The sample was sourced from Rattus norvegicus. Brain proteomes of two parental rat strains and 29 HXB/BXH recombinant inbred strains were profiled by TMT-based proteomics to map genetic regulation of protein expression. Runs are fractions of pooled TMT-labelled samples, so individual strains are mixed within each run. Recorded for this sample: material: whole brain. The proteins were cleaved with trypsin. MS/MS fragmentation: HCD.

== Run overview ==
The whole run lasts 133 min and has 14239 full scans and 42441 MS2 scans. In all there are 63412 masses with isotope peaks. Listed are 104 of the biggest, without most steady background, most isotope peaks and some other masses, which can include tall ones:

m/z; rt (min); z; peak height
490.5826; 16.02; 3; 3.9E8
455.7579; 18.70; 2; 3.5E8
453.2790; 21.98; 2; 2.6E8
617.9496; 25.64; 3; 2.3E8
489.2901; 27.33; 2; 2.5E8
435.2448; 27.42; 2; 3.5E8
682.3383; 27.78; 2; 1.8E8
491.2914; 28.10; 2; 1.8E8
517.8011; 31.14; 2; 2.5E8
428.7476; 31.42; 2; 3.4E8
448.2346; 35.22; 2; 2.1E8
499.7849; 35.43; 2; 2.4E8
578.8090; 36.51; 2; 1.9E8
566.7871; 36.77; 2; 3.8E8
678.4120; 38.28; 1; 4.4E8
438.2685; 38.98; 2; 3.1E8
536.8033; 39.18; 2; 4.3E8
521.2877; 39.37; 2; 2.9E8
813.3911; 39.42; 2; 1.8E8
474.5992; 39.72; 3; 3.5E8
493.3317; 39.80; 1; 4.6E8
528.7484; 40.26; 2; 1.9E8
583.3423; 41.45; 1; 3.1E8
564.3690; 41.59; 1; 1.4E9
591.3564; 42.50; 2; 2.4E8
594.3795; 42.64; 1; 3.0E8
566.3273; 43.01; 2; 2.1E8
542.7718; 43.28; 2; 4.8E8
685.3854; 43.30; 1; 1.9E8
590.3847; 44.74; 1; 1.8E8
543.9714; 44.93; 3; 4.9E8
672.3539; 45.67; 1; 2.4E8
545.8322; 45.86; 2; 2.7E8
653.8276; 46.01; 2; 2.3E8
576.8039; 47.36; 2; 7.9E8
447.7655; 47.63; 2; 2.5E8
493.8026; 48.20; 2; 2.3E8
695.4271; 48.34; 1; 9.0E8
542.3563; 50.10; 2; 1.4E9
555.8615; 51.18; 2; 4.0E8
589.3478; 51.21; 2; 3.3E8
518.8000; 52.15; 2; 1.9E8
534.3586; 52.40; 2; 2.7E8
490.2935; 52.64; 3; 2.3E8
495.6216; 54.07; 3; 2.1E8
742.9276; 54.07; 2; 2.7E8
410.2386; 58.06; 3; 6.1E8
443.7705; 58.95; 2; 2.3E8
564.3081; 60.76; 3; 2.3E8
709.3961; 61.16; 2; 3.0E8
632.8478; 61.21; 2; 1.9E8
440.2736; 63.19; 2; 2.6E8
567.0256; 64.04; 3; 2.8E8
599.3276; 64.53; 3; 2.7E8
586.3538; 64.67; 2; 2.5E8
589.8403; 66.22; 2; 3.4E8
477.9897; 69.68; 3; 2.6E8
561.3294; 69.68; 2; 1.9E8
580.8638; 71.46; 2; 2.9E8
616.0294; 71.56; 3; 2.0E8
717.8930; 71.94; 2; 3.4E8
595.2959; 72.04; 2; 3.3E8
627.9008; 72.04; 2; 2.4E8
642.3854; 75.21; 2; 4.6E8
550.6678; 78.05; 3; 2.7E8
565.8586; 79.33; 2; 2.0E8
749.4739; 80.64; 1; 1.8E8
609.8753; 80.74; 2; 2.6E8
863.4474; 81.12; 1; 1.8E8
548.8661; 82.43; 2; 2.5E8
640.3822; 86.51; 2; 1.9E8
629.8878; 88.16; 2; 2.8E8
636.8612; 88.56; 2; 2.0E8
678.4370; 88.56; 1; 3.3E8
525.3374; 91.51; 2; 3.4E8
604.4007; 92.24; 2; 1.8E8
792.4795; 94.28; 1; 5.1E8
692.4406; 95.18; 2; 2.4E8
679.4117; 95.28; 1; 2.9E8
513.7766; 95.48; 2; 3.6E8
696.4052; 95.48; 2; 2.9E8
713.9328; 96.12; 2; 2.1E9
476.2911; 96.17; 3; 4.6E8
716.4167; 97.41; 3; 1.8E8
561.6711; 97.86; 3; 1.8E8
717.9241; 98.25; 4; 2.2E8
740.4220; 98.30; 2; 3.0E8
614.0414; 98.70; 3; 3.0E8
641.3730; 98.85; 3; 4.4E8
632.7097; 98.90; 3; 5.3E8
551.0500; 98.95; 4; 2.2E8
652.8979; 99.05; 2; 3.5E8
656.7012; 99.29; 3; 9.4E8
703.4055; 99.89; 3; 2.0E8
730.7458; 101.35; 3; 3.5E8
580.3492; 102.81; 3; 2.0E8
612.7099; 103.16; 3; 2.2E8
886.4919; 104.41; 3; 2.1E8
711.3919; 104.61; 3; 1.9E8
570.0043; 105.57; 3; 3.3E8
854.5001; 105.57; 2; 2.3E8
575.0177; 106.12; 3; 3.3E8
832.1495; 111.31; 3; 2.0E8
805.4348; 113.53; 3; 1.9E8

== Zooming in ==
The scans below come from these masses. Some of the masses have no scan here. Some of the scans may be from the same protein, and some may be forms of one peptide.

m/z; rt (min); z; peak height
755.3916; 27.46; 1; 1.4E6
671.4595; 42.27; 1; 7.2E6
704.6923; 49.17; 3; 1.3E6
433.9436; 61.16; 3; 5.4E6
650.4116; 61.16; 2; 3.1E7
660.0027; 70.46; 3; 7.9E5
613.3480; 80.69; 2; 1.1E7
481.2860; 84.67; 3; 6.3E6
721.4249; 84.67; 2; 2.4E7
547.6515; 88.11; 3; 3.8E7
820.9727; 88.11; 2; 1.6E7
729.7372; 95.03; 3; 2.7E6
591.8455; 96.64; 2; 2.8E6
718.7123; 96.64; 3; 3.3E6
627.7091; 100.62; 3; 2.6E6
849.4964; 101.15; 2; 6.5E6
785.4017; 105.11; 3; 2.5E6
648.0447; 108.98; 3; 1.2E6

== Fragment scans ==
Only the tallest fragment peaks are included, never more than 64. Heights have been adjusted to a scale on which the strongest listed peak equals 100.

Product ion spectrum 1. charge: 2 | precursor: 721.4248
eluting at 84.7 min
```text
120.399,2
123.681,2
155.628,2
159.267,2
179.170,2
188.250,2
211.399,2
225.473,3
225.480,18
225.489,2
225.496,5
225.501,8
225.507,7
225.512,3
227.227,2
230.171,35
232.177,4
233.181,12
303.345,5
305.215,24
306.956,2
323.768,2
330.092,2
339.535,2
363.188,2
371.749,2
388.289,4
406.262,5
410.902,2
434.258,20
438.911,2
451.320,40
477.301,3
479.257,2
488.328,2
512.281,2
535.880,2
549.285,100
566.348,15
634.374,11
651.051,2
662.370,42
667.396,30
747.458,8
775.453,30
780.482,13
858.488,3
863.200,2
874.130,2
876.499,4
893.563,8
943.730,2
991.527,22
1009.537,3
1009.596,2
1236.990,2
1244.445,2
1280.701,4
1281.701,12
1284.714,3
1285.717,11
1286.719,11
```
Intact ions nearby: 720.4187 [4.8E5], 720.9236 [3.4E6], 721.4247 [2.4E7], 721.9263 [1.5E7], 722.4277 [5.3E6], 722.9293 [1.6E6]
Labelled peaks: 451.320 is y1+, 566.348 is y2+, 667.396 is y3+, 780.482 is y4+, 893.563 is y5+, 434.258 is b1+, 549.285 is b2+, 662.370 is b3+, 775.453 is b4+, 876.499 is b5+, 991.527 is b6+, 858.488 is b5-H2O+, 406.262 is a1+, 634.374 is a3+, 747.458 is a4+, 305.215 is cleaved tag
Proposed peptide: (tmtpro)-EDIITDK(tmtpro)
P(correct): 95%
From: Sodium channel protein type 2 subunit alpha (Scn2a, P04775)

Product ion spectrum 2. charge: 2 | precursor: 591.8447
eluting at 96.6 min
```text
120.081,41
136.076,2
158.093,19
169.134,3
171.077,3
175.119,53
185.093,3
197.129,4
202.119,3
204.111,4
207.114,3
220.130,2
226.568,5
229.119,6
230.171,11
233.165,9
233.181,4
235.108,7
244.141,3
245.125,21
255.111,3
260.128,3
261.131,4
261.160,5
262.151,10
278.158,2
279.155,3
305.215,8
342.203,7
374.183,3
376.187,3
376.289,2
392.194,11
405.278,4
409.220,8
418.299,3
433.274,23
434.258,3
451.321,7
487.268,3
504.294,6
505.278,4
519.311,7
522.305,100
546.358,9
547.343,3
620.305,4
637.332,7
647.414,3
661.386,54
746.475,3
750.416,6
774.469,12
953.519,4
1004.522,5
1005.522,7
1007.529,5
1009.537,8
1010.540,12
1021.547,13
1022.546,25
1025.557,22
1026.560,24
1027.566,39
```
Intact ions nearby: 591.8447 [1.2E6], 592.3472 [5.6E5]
Labelled peaks: 175.119 is y1+, 262.151 is y2+, 409.220 is y3+, 522.305 is y4+, 637.332 is y5+, 418.299 is b1+, 546.358 is b2+, 661.386 is b3+, 774.469 is b4+, 158.093 is y1-NH3+, 244.141 is y2-H2O+, 245.125 is y2-NH3+, 392.194 is y3-NH3+, 504.294 is y4-H2O+, 505.278 is y4-NH3+, 620.305 is y5-NH3+, 746.475 is a4+, 207.114 is int FS-CO, 229.119 is int DL, 233.165 is int LF-CO, 235.108 is int FS, 261.160 is int LF, 376.187 is int DLF, 120.081 is imm. F, 305.215 is cleaved tag
Proposed peptide: (tmtpro)-LQDLFSR
P(correct): 90%
From: Polyadenylate-binding protein (Pabpc6, F7FIM0)

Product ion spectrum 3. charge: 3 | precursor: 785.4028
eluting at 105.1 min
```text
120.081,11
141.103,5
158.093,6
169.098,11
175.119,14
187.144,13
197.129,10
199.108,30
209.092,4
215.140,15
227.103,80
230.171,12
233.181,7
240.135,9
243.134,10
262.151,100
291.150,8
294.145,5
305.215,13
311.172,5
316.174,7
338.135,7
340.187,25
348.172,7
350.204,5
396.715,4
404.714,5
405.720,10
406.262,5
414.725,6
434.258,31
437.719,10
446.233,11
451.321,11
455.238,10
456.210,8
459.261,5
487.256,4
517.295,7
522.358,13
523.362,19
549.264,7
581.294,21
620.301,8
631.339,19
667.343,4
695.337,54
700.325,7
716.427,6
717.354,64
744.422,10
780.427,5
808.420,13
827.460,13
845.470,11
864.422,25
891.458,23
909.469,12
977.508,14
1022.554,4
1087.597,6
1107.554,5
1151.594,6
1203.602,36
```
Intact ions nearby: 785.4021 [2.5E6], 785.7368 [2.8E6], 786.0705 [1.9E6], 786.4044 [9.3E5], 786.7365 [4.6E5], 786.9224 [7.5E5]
Labelled peaks: 175.119 is y1+, 262.151 is y2+, 549.264 is y5+, 620.301 is y6+, 717.354 is y7+, 864.422 is y8+, 977.508 is y9+, 1203.602 is y11+, 434.258 is b1+, 581.294 is b2+, 695.337 is b3+, 808.420 is b4+, 909.469 is b5+, 1022.554 is b6+, 1151.594 is b7+, 158.093 is y1-NH3+, 700.325 is y7-NH3+, 517.295 is b2-CH4SO+, 631.339 is b3-CH4SO+, 744.422 is b4-CH4SO+, 845.470 is b5-CH4SO+, 891.458 is b5-H2O+, 1087.597 is b7-CH4SO+, 406.262 is a1+, 667.343 is a3+, 780.427 is a4+, 141.103 is int PA-CO, 169.098 is int PA, 187.144 is int LT-CO, 197.129 is int LT-H2O, 199.108 is int EP-CO, 209.092 is int EP-H2O, 215.140 is int LT, 227.103 is int EP, 240.135 is int PAA, 243.134 is int LE, 340.187 is int LEP, 456.210 is int PAATD, 487.256 is int PEIF, 120.081 is imm. F, 305.215 is cleaved tag
Proposed peptide: (tmtpro)-EM(ox)NLTLEPEIFPAATDSR
P(correct): 99%
From: Aminoacylase-1A (Acy1a, Q6AYS7)

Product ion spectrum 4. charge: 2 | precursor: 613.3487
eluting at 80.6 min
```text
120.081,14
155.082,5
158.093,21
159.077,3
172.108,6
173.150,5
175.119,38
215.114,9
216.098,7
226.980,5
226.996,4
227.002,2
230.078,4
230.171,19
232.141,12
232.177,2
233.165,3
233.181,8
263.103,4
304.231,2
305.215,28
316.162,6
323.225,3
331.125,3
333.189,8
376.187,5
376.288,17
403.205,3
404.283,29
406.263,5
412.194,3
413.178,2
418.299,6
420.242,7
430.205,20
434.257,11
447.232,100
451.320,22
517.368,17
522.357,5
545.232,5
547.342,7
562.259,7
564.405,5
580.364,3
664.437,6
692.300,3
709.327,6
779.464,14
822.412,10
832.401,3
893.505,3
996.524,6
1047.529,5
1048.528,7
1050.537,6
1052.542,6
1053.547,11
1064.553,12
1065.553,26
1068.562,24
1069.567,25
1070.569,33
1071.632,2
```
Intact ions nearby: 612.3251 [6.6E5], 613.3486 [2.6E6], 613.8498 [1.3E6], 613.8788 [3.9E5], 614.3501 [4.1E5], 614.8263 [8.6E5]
Labelled peaks: 175.119 is y1+, 232.141 is y2+, 333.189 is y3+, 447.232 is y4+, 562.259 is y5+, 709.327 is y6+, 822.412 is y7+, 404.283 is b1+, 517.368 is b2+, 664.437 is b3+, 779.464 is b4+, 893.505 is b5+, 158.093 is y1-NH3+, 215.114 is y2-NH3+, 316.162 is y3-NH3+, 430.205 is y4-NH3+, 545.232 is y5-NH3+, 692.300 is y6-NH3+, 376.288 is a1+, 159.077 is int TG, 216.098 is int NT, 230.078 is int DN, 263.103 is int FD, 331.125 is int DNT, 376.187 is int LFD, 120.081 is imm. F, 305.215 is cleaved tag
Proposed peptide: (tmtpro)-VLFDNTGR
P(correct): 99%
From: AP-1 complex subunit mu-1 (Ap1m1, Q32Q06)

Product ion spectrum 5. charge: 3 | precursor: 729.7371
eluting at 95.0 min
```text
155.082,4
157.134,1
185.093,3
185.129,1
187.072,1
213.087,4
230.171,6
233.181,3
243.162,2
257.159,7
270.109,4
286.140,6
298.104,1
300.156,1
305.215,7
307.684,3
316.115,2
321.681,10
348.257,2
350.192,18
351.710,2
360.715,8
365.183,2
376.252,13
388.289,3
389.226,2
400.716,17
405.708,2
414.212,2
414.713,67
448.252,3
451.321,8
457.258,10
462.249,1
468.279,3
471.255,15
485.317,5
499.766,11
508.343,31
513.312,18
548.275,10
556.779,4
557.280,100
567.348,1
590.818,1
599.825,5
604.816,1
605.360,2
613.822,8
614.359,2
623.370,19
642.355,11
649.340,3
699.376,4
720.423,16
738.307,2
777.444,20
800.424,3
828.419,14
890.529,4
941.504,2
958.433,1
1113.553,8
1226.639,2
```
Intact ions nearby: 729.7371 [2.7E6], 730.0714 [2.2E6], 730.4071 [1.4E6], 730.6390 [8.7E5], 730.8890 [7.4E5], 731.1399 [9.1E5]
Labelled peaks: 451.321 is y1+, 508.343 is y2+, 623.370 is y3+, 720.423 is y4+, 360.715 is y4++, 777.444 is y5+, 389.226 is y5++, 890.529 is y6+, 376.252 is b1+, 513.312 is b2+, 257.159 is b2++, 642.355 is b3+, 321.681 is b3++, 699.376 is b4+, 350.192 is b4++, 828.419 is b5+, 414.713 is b5++, 941.504 is b6+, 471.255 is b6++, 499.766 is b7++, 1113.553 is b8+, 557.280 is b8++, 1226.639 is b9+, 613.822 is b9++, 649.340 is b10++, 605.360 is y3-H2O+, 351.710 is y4-H2O++, 405.708 is b5-H2O++, 462.249 is b6-H2O++, 548.275 is b8-H2O++, 604.816 is b9-H2O++, 348.257 is a1+, 485.317 is a2+, 614.359 is a3+, 800.424 is a5+, 155.082 is int GP, 157.134 is int LA-CO, 185.093 is int PD-CO, 185.129 is int LA, 187.072 is int EG, 213.087 is int PD, 270.109 is int GPD, 286.140 is int IGD, 298.104 is int EGE-H2O, 300.156 is int GEI, 316.115 is int EGE, 305.215 is cleaved tag
Proposed peptide: (tmtpro)-AHEGEIGDLALGPDGK(tmtpro)
P(correct): 99%
From: Guanine nucleotide-exchange factor SEC12 (Preb, Q9WTV0)

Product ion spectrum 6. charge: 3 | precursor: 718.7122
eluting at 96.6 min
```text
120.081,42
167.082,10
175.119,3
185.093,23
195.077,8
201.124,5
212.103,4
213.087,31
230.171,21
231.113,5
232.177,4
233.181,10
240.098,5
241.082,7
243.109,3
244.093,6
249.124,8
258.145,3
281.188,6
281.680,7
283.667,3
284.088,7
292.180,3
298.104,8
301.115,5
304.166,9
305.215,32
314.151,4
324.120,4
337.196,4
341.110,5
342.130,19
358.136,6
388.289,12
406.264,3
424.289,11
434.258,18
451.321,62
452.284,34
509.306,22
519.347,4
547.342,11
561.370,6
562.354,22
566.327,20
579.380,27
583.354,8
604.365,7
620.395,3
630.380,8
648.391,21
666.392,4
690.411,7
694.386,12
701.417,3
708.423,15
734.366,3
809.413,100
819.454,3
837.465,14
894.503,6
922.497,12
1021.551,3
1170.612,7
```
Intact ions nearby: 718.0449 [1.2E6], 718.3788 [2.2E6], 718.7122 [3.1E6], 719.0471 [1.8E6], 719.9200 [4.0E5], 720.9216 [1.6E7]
Labelled peaks: 451.321 is y1+, 579.380 is y2+, 708.423 is y3+, 837.465 is y4+, 452.284 is b1+, 509.306 is b2+, 566.327 is b3+, 694.386 is b4+, 809.413 is b5+, 922.497 is b6+, 561.370 is y2-H2O+, 562.354 is y2-NH3+, 281.680 is y2-NH3++, 690.411 is y3-H2O+, 819.454 is y4-H2O+, 1021.551 is y6-CH4SO+, 424.289 is a1+, 666.392 is a4+, 894.503 is a6+, 243.109 is int GGQ, 244.093 is int QD, 301.115 is int GQD, 358.136 is int GGQD, 120.081 is imm. F, 305.215 is cleaved tag
Proposed peptide: (tmtpro)-FGGQDIFM(ox)TEEQK(tmtpro)
P(correct): 90%
From: Sodium channel protein type 2 subunit alpha (Scn2a, P04775) (or a close relative)

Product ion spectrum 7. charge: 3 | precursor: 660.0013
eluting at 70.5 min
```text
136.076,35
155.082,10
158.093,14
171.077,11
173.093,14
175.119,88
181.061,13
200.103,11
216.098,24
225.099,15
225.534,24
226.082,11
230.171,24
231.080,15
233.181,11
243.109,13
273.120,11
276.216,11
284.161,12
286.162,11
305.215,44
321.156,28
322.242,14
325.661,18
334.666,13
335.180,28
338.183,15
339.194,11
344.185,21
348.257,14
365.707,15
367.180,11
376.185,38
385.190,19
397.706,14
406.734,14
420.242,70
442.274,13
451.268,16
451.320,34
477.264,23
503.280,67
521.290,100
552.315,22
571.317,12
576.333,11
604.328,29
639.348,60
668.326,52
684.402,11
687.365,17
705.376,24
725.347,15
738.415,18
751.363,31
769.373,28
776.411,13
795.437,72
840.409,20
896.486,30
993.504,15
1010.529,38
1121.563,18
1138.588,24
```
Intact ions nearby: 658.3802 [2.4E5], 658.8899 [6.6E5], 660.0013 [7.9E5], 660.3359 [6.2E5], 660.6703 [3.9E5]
Labelled peaks: 175.119 is y1+, 338.183 is y2+, 451.268 is y3+, 552.315 is y4+, 639.348 is y5+, 738.415 is y6+, 795.437 is y7+, 896.486 is y8+, 1010.529 is y9+, 1138.588 is y10+, 420.242 is b1+, 521.290 is b2+, 668.326 is b3+, 769.373 is b4+, 840.409 is b5+, 158.093 is y1-NH3+, 321.156 is y2-NH3+, 993.504 is y9-NH3+, 1121.563 is y10-NH3+, 503.280 is b2-H2O+, 604.328 is b3-CH4SO+, 705.376 is b4-CH4SO+, 751.363 is b4-H2O+, 776.411 is b5-CH4SO+, 155.082 is int TA-H2O, 173.093 is int TA, 200.103 is int AQ, 216.098 is int NT, 243.109 is int QN, 273.120 is int NTG, 136.076 is imm. Y, 305.215 is cleaved tag
Proposed peptide: (tmtpro)-DTM(ox)TAQNTGVSTLYR
P(correct): 99%
From: Catenin delta 2 (Ctnnd2, F1M787)

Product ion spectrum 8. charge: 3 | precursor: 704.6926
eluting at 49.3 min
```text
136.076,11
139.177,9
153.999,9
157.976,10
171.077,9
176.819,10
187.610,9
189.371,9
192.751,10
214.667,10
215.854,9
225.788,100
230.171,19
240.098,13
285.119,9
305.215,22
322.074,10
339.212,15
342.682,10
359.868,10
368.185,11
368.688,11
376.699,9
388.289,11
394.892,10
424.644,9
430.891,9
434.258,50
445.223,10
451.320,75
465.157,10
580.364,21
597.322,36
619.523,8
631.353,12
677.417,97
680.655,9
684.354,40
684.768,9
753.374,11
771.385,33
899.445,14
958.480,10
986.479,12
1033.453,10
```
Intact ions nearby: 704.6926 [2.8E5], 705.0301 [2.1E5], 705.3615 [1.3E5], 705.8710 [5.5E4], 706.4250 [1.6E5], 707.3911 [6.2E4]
Labelled peaks: 451.320 is y1+, 580.364 is y2+, 677.417 is y3+, 339.212 is y3++, 434.258 is b1+, 597.322 is b2+, 684.354 is b3+, 771.385 is b4+, 899.445 is b5+, 986.479 is b6+, 753.374 is b4-H2O+, 958.480 is a6+, 136.076 is imm. Y, 305.215 is cleaved tag
Proposed peptide: (tmtpro)-EYSSQSSTSSSPEK(tmtpro)
P(correct): 99%
From: Ankyrin 3 (Ank3, A0ABK0M8U1)

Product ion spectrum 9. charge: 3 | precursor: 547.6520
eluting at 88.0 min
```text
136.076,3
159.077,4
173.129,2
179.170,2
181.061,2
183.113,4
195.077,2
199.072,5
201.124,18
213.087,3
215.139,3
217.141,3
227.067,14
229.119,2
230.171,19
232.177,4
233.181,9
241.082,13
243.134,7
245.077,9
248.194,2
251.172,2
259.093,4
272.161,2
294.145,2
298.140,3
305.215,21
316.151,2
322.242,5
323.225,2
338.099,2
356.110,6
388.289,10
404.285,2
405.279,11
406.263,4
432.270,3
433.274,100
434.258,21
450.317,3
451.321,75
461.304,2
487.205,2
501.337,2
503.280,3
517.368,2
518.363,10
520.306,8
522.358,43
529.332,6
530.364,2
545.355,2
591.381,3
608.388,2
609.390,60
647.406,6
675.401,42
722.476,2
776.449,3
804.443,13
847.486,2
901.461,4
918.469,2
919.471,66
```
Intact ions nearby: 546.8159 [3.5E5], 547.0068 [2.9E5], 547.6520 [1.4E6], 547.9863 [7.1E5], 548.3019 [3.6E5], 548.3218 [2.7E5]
Labelled peaks: 451.321 is y1+, 522.358 is y2+, 609.390 is y3+, 722.476 is y4+, 433.274 is b1+, 675.401 is b3+, 804.443 is b4+, 919.471 is b5+, 591.381 is y3-H2O+, 529.332 is b2-NH3+, 901.461 is b5-H2O+, 405.279 is a1+, 518.363 is a2+, 647.406 is a3+, 776.449 is a4+, 159.077 is int SA, 173.129 is int IS-CO, 183.113 is int IS-H2O, 201.124 is int IS, 215.139 is int LE-CO, 227.067 is int ED-H2O, 229.119 is int DI, 241.082 is int EE-H2O, 243.134 is int LE, 245.077 is int ED, 259.093 is int EE, 272.161 is int ISA, 298.140 is int DIS-H2O, 316.151 is int DIS, 487.205 is int LEED, 305.215 is cleaved tag
Proposed peptide: (tmtpro)-QLEEDISAK(tmtpro)
P(correct): 99%
From: Isoform 2 of Tropomyosin alpha-1 chain (Tpm1, P04692-2) (or a close relative)

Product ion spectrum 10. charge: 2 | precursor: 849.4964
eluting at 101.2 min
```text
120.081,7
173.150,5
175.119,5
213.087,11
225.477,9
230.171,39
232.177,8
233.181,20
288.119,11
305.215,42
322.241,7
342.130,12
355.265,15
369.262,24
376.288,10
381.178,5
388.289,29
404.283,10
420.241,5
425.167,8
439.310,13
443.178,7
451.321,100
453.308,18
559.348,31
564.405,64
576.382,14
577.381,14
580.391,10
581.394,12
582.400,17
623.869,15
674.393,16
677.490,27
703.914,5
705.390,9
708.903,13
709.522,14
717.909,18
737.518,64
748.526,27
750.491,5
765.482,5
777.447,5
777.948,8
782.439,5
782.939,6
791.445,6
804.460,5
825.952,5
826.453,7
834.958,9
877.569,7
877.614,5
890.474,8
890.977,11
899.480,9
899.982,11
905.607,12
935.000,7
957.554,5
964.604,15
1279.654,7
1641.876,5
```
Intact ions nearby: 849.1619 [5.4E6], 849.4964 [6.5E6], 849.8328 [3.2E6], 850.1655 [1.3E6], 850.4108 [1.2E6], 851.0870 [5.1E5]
Labelled peaks: 451.321 is y1+, 564.405 is y2+, 765.482 is y5+, 404.283 is b1+, 705.390 is b3+, 804.460 is b4+, 376.288 is a1+, 305.215 is cleaved tag
Proposed peptide: (tmtpro)-VWDVESGGLK(tmtpro)
P(correct): 80%
From: Ribosome biogenesis protein WDR12 (Wdr12, P61480), if the peptide is right

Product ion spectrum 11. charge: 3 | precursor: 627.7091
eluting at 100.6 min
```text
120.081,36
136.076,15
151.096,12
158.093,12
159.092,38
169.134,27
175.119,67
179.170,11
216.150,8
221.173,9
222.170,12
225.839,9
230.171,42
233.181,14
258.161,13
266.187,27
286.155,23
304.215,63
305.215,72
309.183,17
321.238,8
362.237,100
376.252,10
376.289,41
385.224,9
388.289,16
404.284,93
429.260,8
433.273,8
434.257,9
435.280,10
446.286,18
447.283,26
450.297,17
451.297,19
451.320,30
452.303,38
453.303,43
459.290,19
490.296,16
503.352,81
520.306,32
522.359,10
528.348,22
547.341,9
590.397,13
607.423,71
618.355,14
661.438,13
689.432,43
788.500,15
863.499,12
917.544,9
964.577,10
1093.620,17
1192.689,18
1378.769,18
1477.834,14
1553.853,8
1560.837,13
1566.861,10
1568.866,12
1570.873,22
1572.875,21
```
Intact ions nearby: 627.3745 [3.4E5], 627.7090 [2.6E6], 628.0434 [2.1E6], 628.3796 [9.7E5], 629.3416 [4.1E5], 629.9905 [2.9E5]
Labelled peaks: 175.119 is y1+, 607.423 is y2+, 304.215 is y2++, 964.577 is y5+, 1093.620 is y6+, 1192.689 is y7+, 1378.769 is y8+, 1477.834 is y9+, 404.284 is b1+, 503.352 is b2+, 689.432 is b3+, 788.500 is b4+, 917.544 is b5+, 158.093 is y1-NH3+, 590.397 is y2-NH3+, 376.289 is a1+, 661.438 is a3+, 258.161 is int VW-CO, 286.155 is int VW, 385.224 is int VWV, 159.092 is imm. W, 305.215 is cleaved tag
Proposed peptide: (tmtpro)-VVWVEELDK(tmtpro)R
P(correct): 50%
Runners-up: (tmtpro)-VVWVEEIDK(tmtpro)R (prob. 50%)
I/L variants: identical fragment masses.
From: RNA helicase (Ddx3y, A0A8I6A7A4)

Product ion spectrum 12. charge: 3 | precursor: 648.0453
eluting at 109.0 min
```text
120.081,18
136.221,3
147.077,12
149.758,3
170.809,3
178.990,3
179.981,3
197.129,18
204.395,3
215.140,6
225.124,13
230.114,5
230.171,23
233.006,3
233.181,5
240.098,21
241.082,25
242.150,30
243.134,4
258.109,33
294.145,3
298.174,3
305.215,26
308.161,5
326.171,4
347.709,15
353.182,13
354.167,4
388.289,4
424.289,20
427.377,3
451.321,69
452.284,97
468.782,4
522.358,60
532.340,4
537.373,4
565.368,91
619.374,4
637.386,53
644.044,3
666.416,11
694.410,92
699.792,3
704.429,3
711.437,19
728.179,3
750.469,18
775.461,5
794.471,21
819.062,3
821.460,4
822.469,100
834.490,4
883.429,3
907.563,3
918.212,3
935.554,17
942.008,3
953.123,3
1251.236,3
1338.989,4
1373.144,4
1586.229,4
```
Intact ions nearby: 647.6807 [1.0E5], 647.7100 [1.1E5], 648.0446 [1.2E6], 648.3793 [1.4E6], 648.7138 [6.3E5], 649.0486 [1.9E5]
Labelled peaks: 451.321 is y1+, 522.358 is y2+, 637.386 is y3+, 750.469 is y4+, 452.284 is b1+, 565.368 is b2+, 694.410 is b3+, 822.469 is b4+, 935.554 is b5+, 619.374 is y3-H2O+, 424.289 is a1+, 537.373 is a2+, 666.416 is a3+, 794.471 is a4+, 907.563 is a5+, 215.140 is int LE-CO, 225.124 is int LE-H2O, 230.114 is int EQ-CO, 240.098 is int EQ-H2O, 242.150 is int QL, 243.134 is int LE, 258.109 is int EQ, 120.081 is imm. F, 305.215 is cleaved tag
Proposed peptide: (tmtpro)-FLEQLQELDAK(tmtpro)
P(correct): 99%
From: Vacuolar protein sorting-associated protein 52 homolog (Vps52, O55166)

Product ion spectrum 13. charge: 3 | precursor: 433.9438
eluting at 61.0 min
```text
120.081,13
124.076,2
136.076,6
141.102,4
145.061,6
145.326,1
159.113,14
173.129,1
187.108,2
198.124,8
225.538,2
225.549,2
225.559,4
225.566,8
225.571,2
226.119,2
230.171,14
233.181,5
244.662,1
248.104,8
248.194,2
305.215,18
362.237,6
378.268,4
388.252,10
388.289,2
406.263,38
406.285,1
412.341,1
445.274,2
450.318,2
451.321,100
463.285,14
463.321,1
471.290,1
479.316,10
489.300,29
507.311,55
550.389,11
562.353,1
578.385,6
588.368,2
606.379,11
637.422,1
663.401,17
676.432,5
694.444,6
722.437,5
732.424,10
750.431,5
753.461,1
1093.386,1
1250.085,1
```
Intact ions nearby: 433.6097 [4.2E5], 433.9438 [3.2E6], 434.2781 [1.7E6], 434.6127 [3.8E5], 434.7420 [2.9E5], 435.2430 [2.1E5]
Labelled peaks: 451.321 is y1+, 550.389 is y2+, 637.422 is y3+, 694.444 is y4+, 406.263 is b1+, 507.311 is b2+, 606.379 is b3+, 663.401 is b4+, 750.431 is b5+, 676.432 is y4-H2O+, 388.252 is y5-H2O++, 489.300 is b2-H2O+, 588.368 is b3-H2O+, 732.424 is b5-H2O+, 378.268 is a1+, 479.316 is a2+, 578.385 is a3+, 722.437 is a5+, 145.061 is int GS, 159.113 is int SV-CO, 187.108 is int SV, 305.215 is cleaved tag
Proposed peptide: (tmtpro)-TTVGSVK(tmtpro)
P(correct): 98%
From: AP-1 complex subunit mu-1 (Ap1m1, Q32Q06)

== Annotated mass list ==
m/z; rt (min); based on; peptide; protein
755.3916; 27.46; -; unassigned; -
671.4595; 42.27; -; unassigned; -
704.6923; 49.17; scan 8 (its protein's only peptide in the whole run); (tmtpro)-EYSSQSSTSSSPEK(tmtpro); Ank3 (rests on one peptide)
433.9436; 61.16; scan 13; (tmtpro)-TTVGSVK(tmtpro); Ap1m1
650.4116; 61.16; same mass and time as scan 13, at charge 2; (tmtpro)-TTVGSVK(tmtpro); Ap1m1
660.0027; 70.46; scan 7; (tmtpro)-DTM(ox)TAQNTGVSTLYR; Ctnnd2
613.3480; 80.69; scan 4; (tmtpro)-VLFDNTGR; Ap1m1
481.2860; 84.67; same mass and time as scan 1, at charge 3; (tmtpro)-EDIITDK(tmtpro); Scn2a
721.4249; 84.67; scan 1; (tmtpro)-EDIITDK(tmtpro); Scn2a
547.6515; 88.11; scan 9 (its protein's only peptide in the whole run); (tmtpro)-QLEEDISAK(tmtpro); Tpm1 (or a close relative) (rests on one peptide)
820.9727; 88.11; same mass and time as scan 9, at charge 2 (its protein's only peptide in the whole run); (tmtpro)-QLEEDISAK(tmtpro); Tpm1 (or a close relative) (rests on one peptide)
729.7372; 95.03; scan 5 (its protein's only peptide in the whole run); (tmtpro)-AHEGEIGDLALGPDGK(tmtpro); Preb (rests on one peptide)
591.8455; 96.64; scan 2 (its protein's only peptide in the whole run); (tmtpro)-LQDLFSR; Pabpc6 (rests on one peptide)
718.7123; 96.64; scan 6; (tmtpro)-FGGQDIFM(ox)TEEQK(tmtpro); Scn2a (or a close relative)
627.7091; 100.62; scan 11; (tmtpro)-VVWVEELDK(tmtpro)R (I or L uncertain); Ddx3y
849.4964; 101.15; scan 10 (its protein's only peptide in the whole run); (tmtpro)-VWDVESGGLK(tmtpro) (uncertain); Wdr12, if the peptide is right (rests on one peptide)
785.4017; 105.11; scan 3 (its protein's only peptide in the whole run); (tmtpro)-EM(ox)NLTLEPEIFPAATDSR; Acy1a (rests on one peptide)
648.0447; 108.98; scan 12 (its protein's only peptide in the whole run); (tmtpro)-FLEQLQELDAK(tmtpro); Vps52 (rests on one peptide)

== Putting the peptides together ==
- Scans 1 and 6: 2 peptides of Sodium channel protein type 2 subunit alpha (Scn2a, P04775). These scans cover residues 1483-1495 and 1947-1953 of its 2005 residues. 1 of the peptides could also come from a close relative.
- Scans 4 and 13: 2 peptides of AP-1 complex subunit mu-1 (Ap1m1, Q32Q06). These scans cover residues 218-225 and 327-333 of its 423 residues.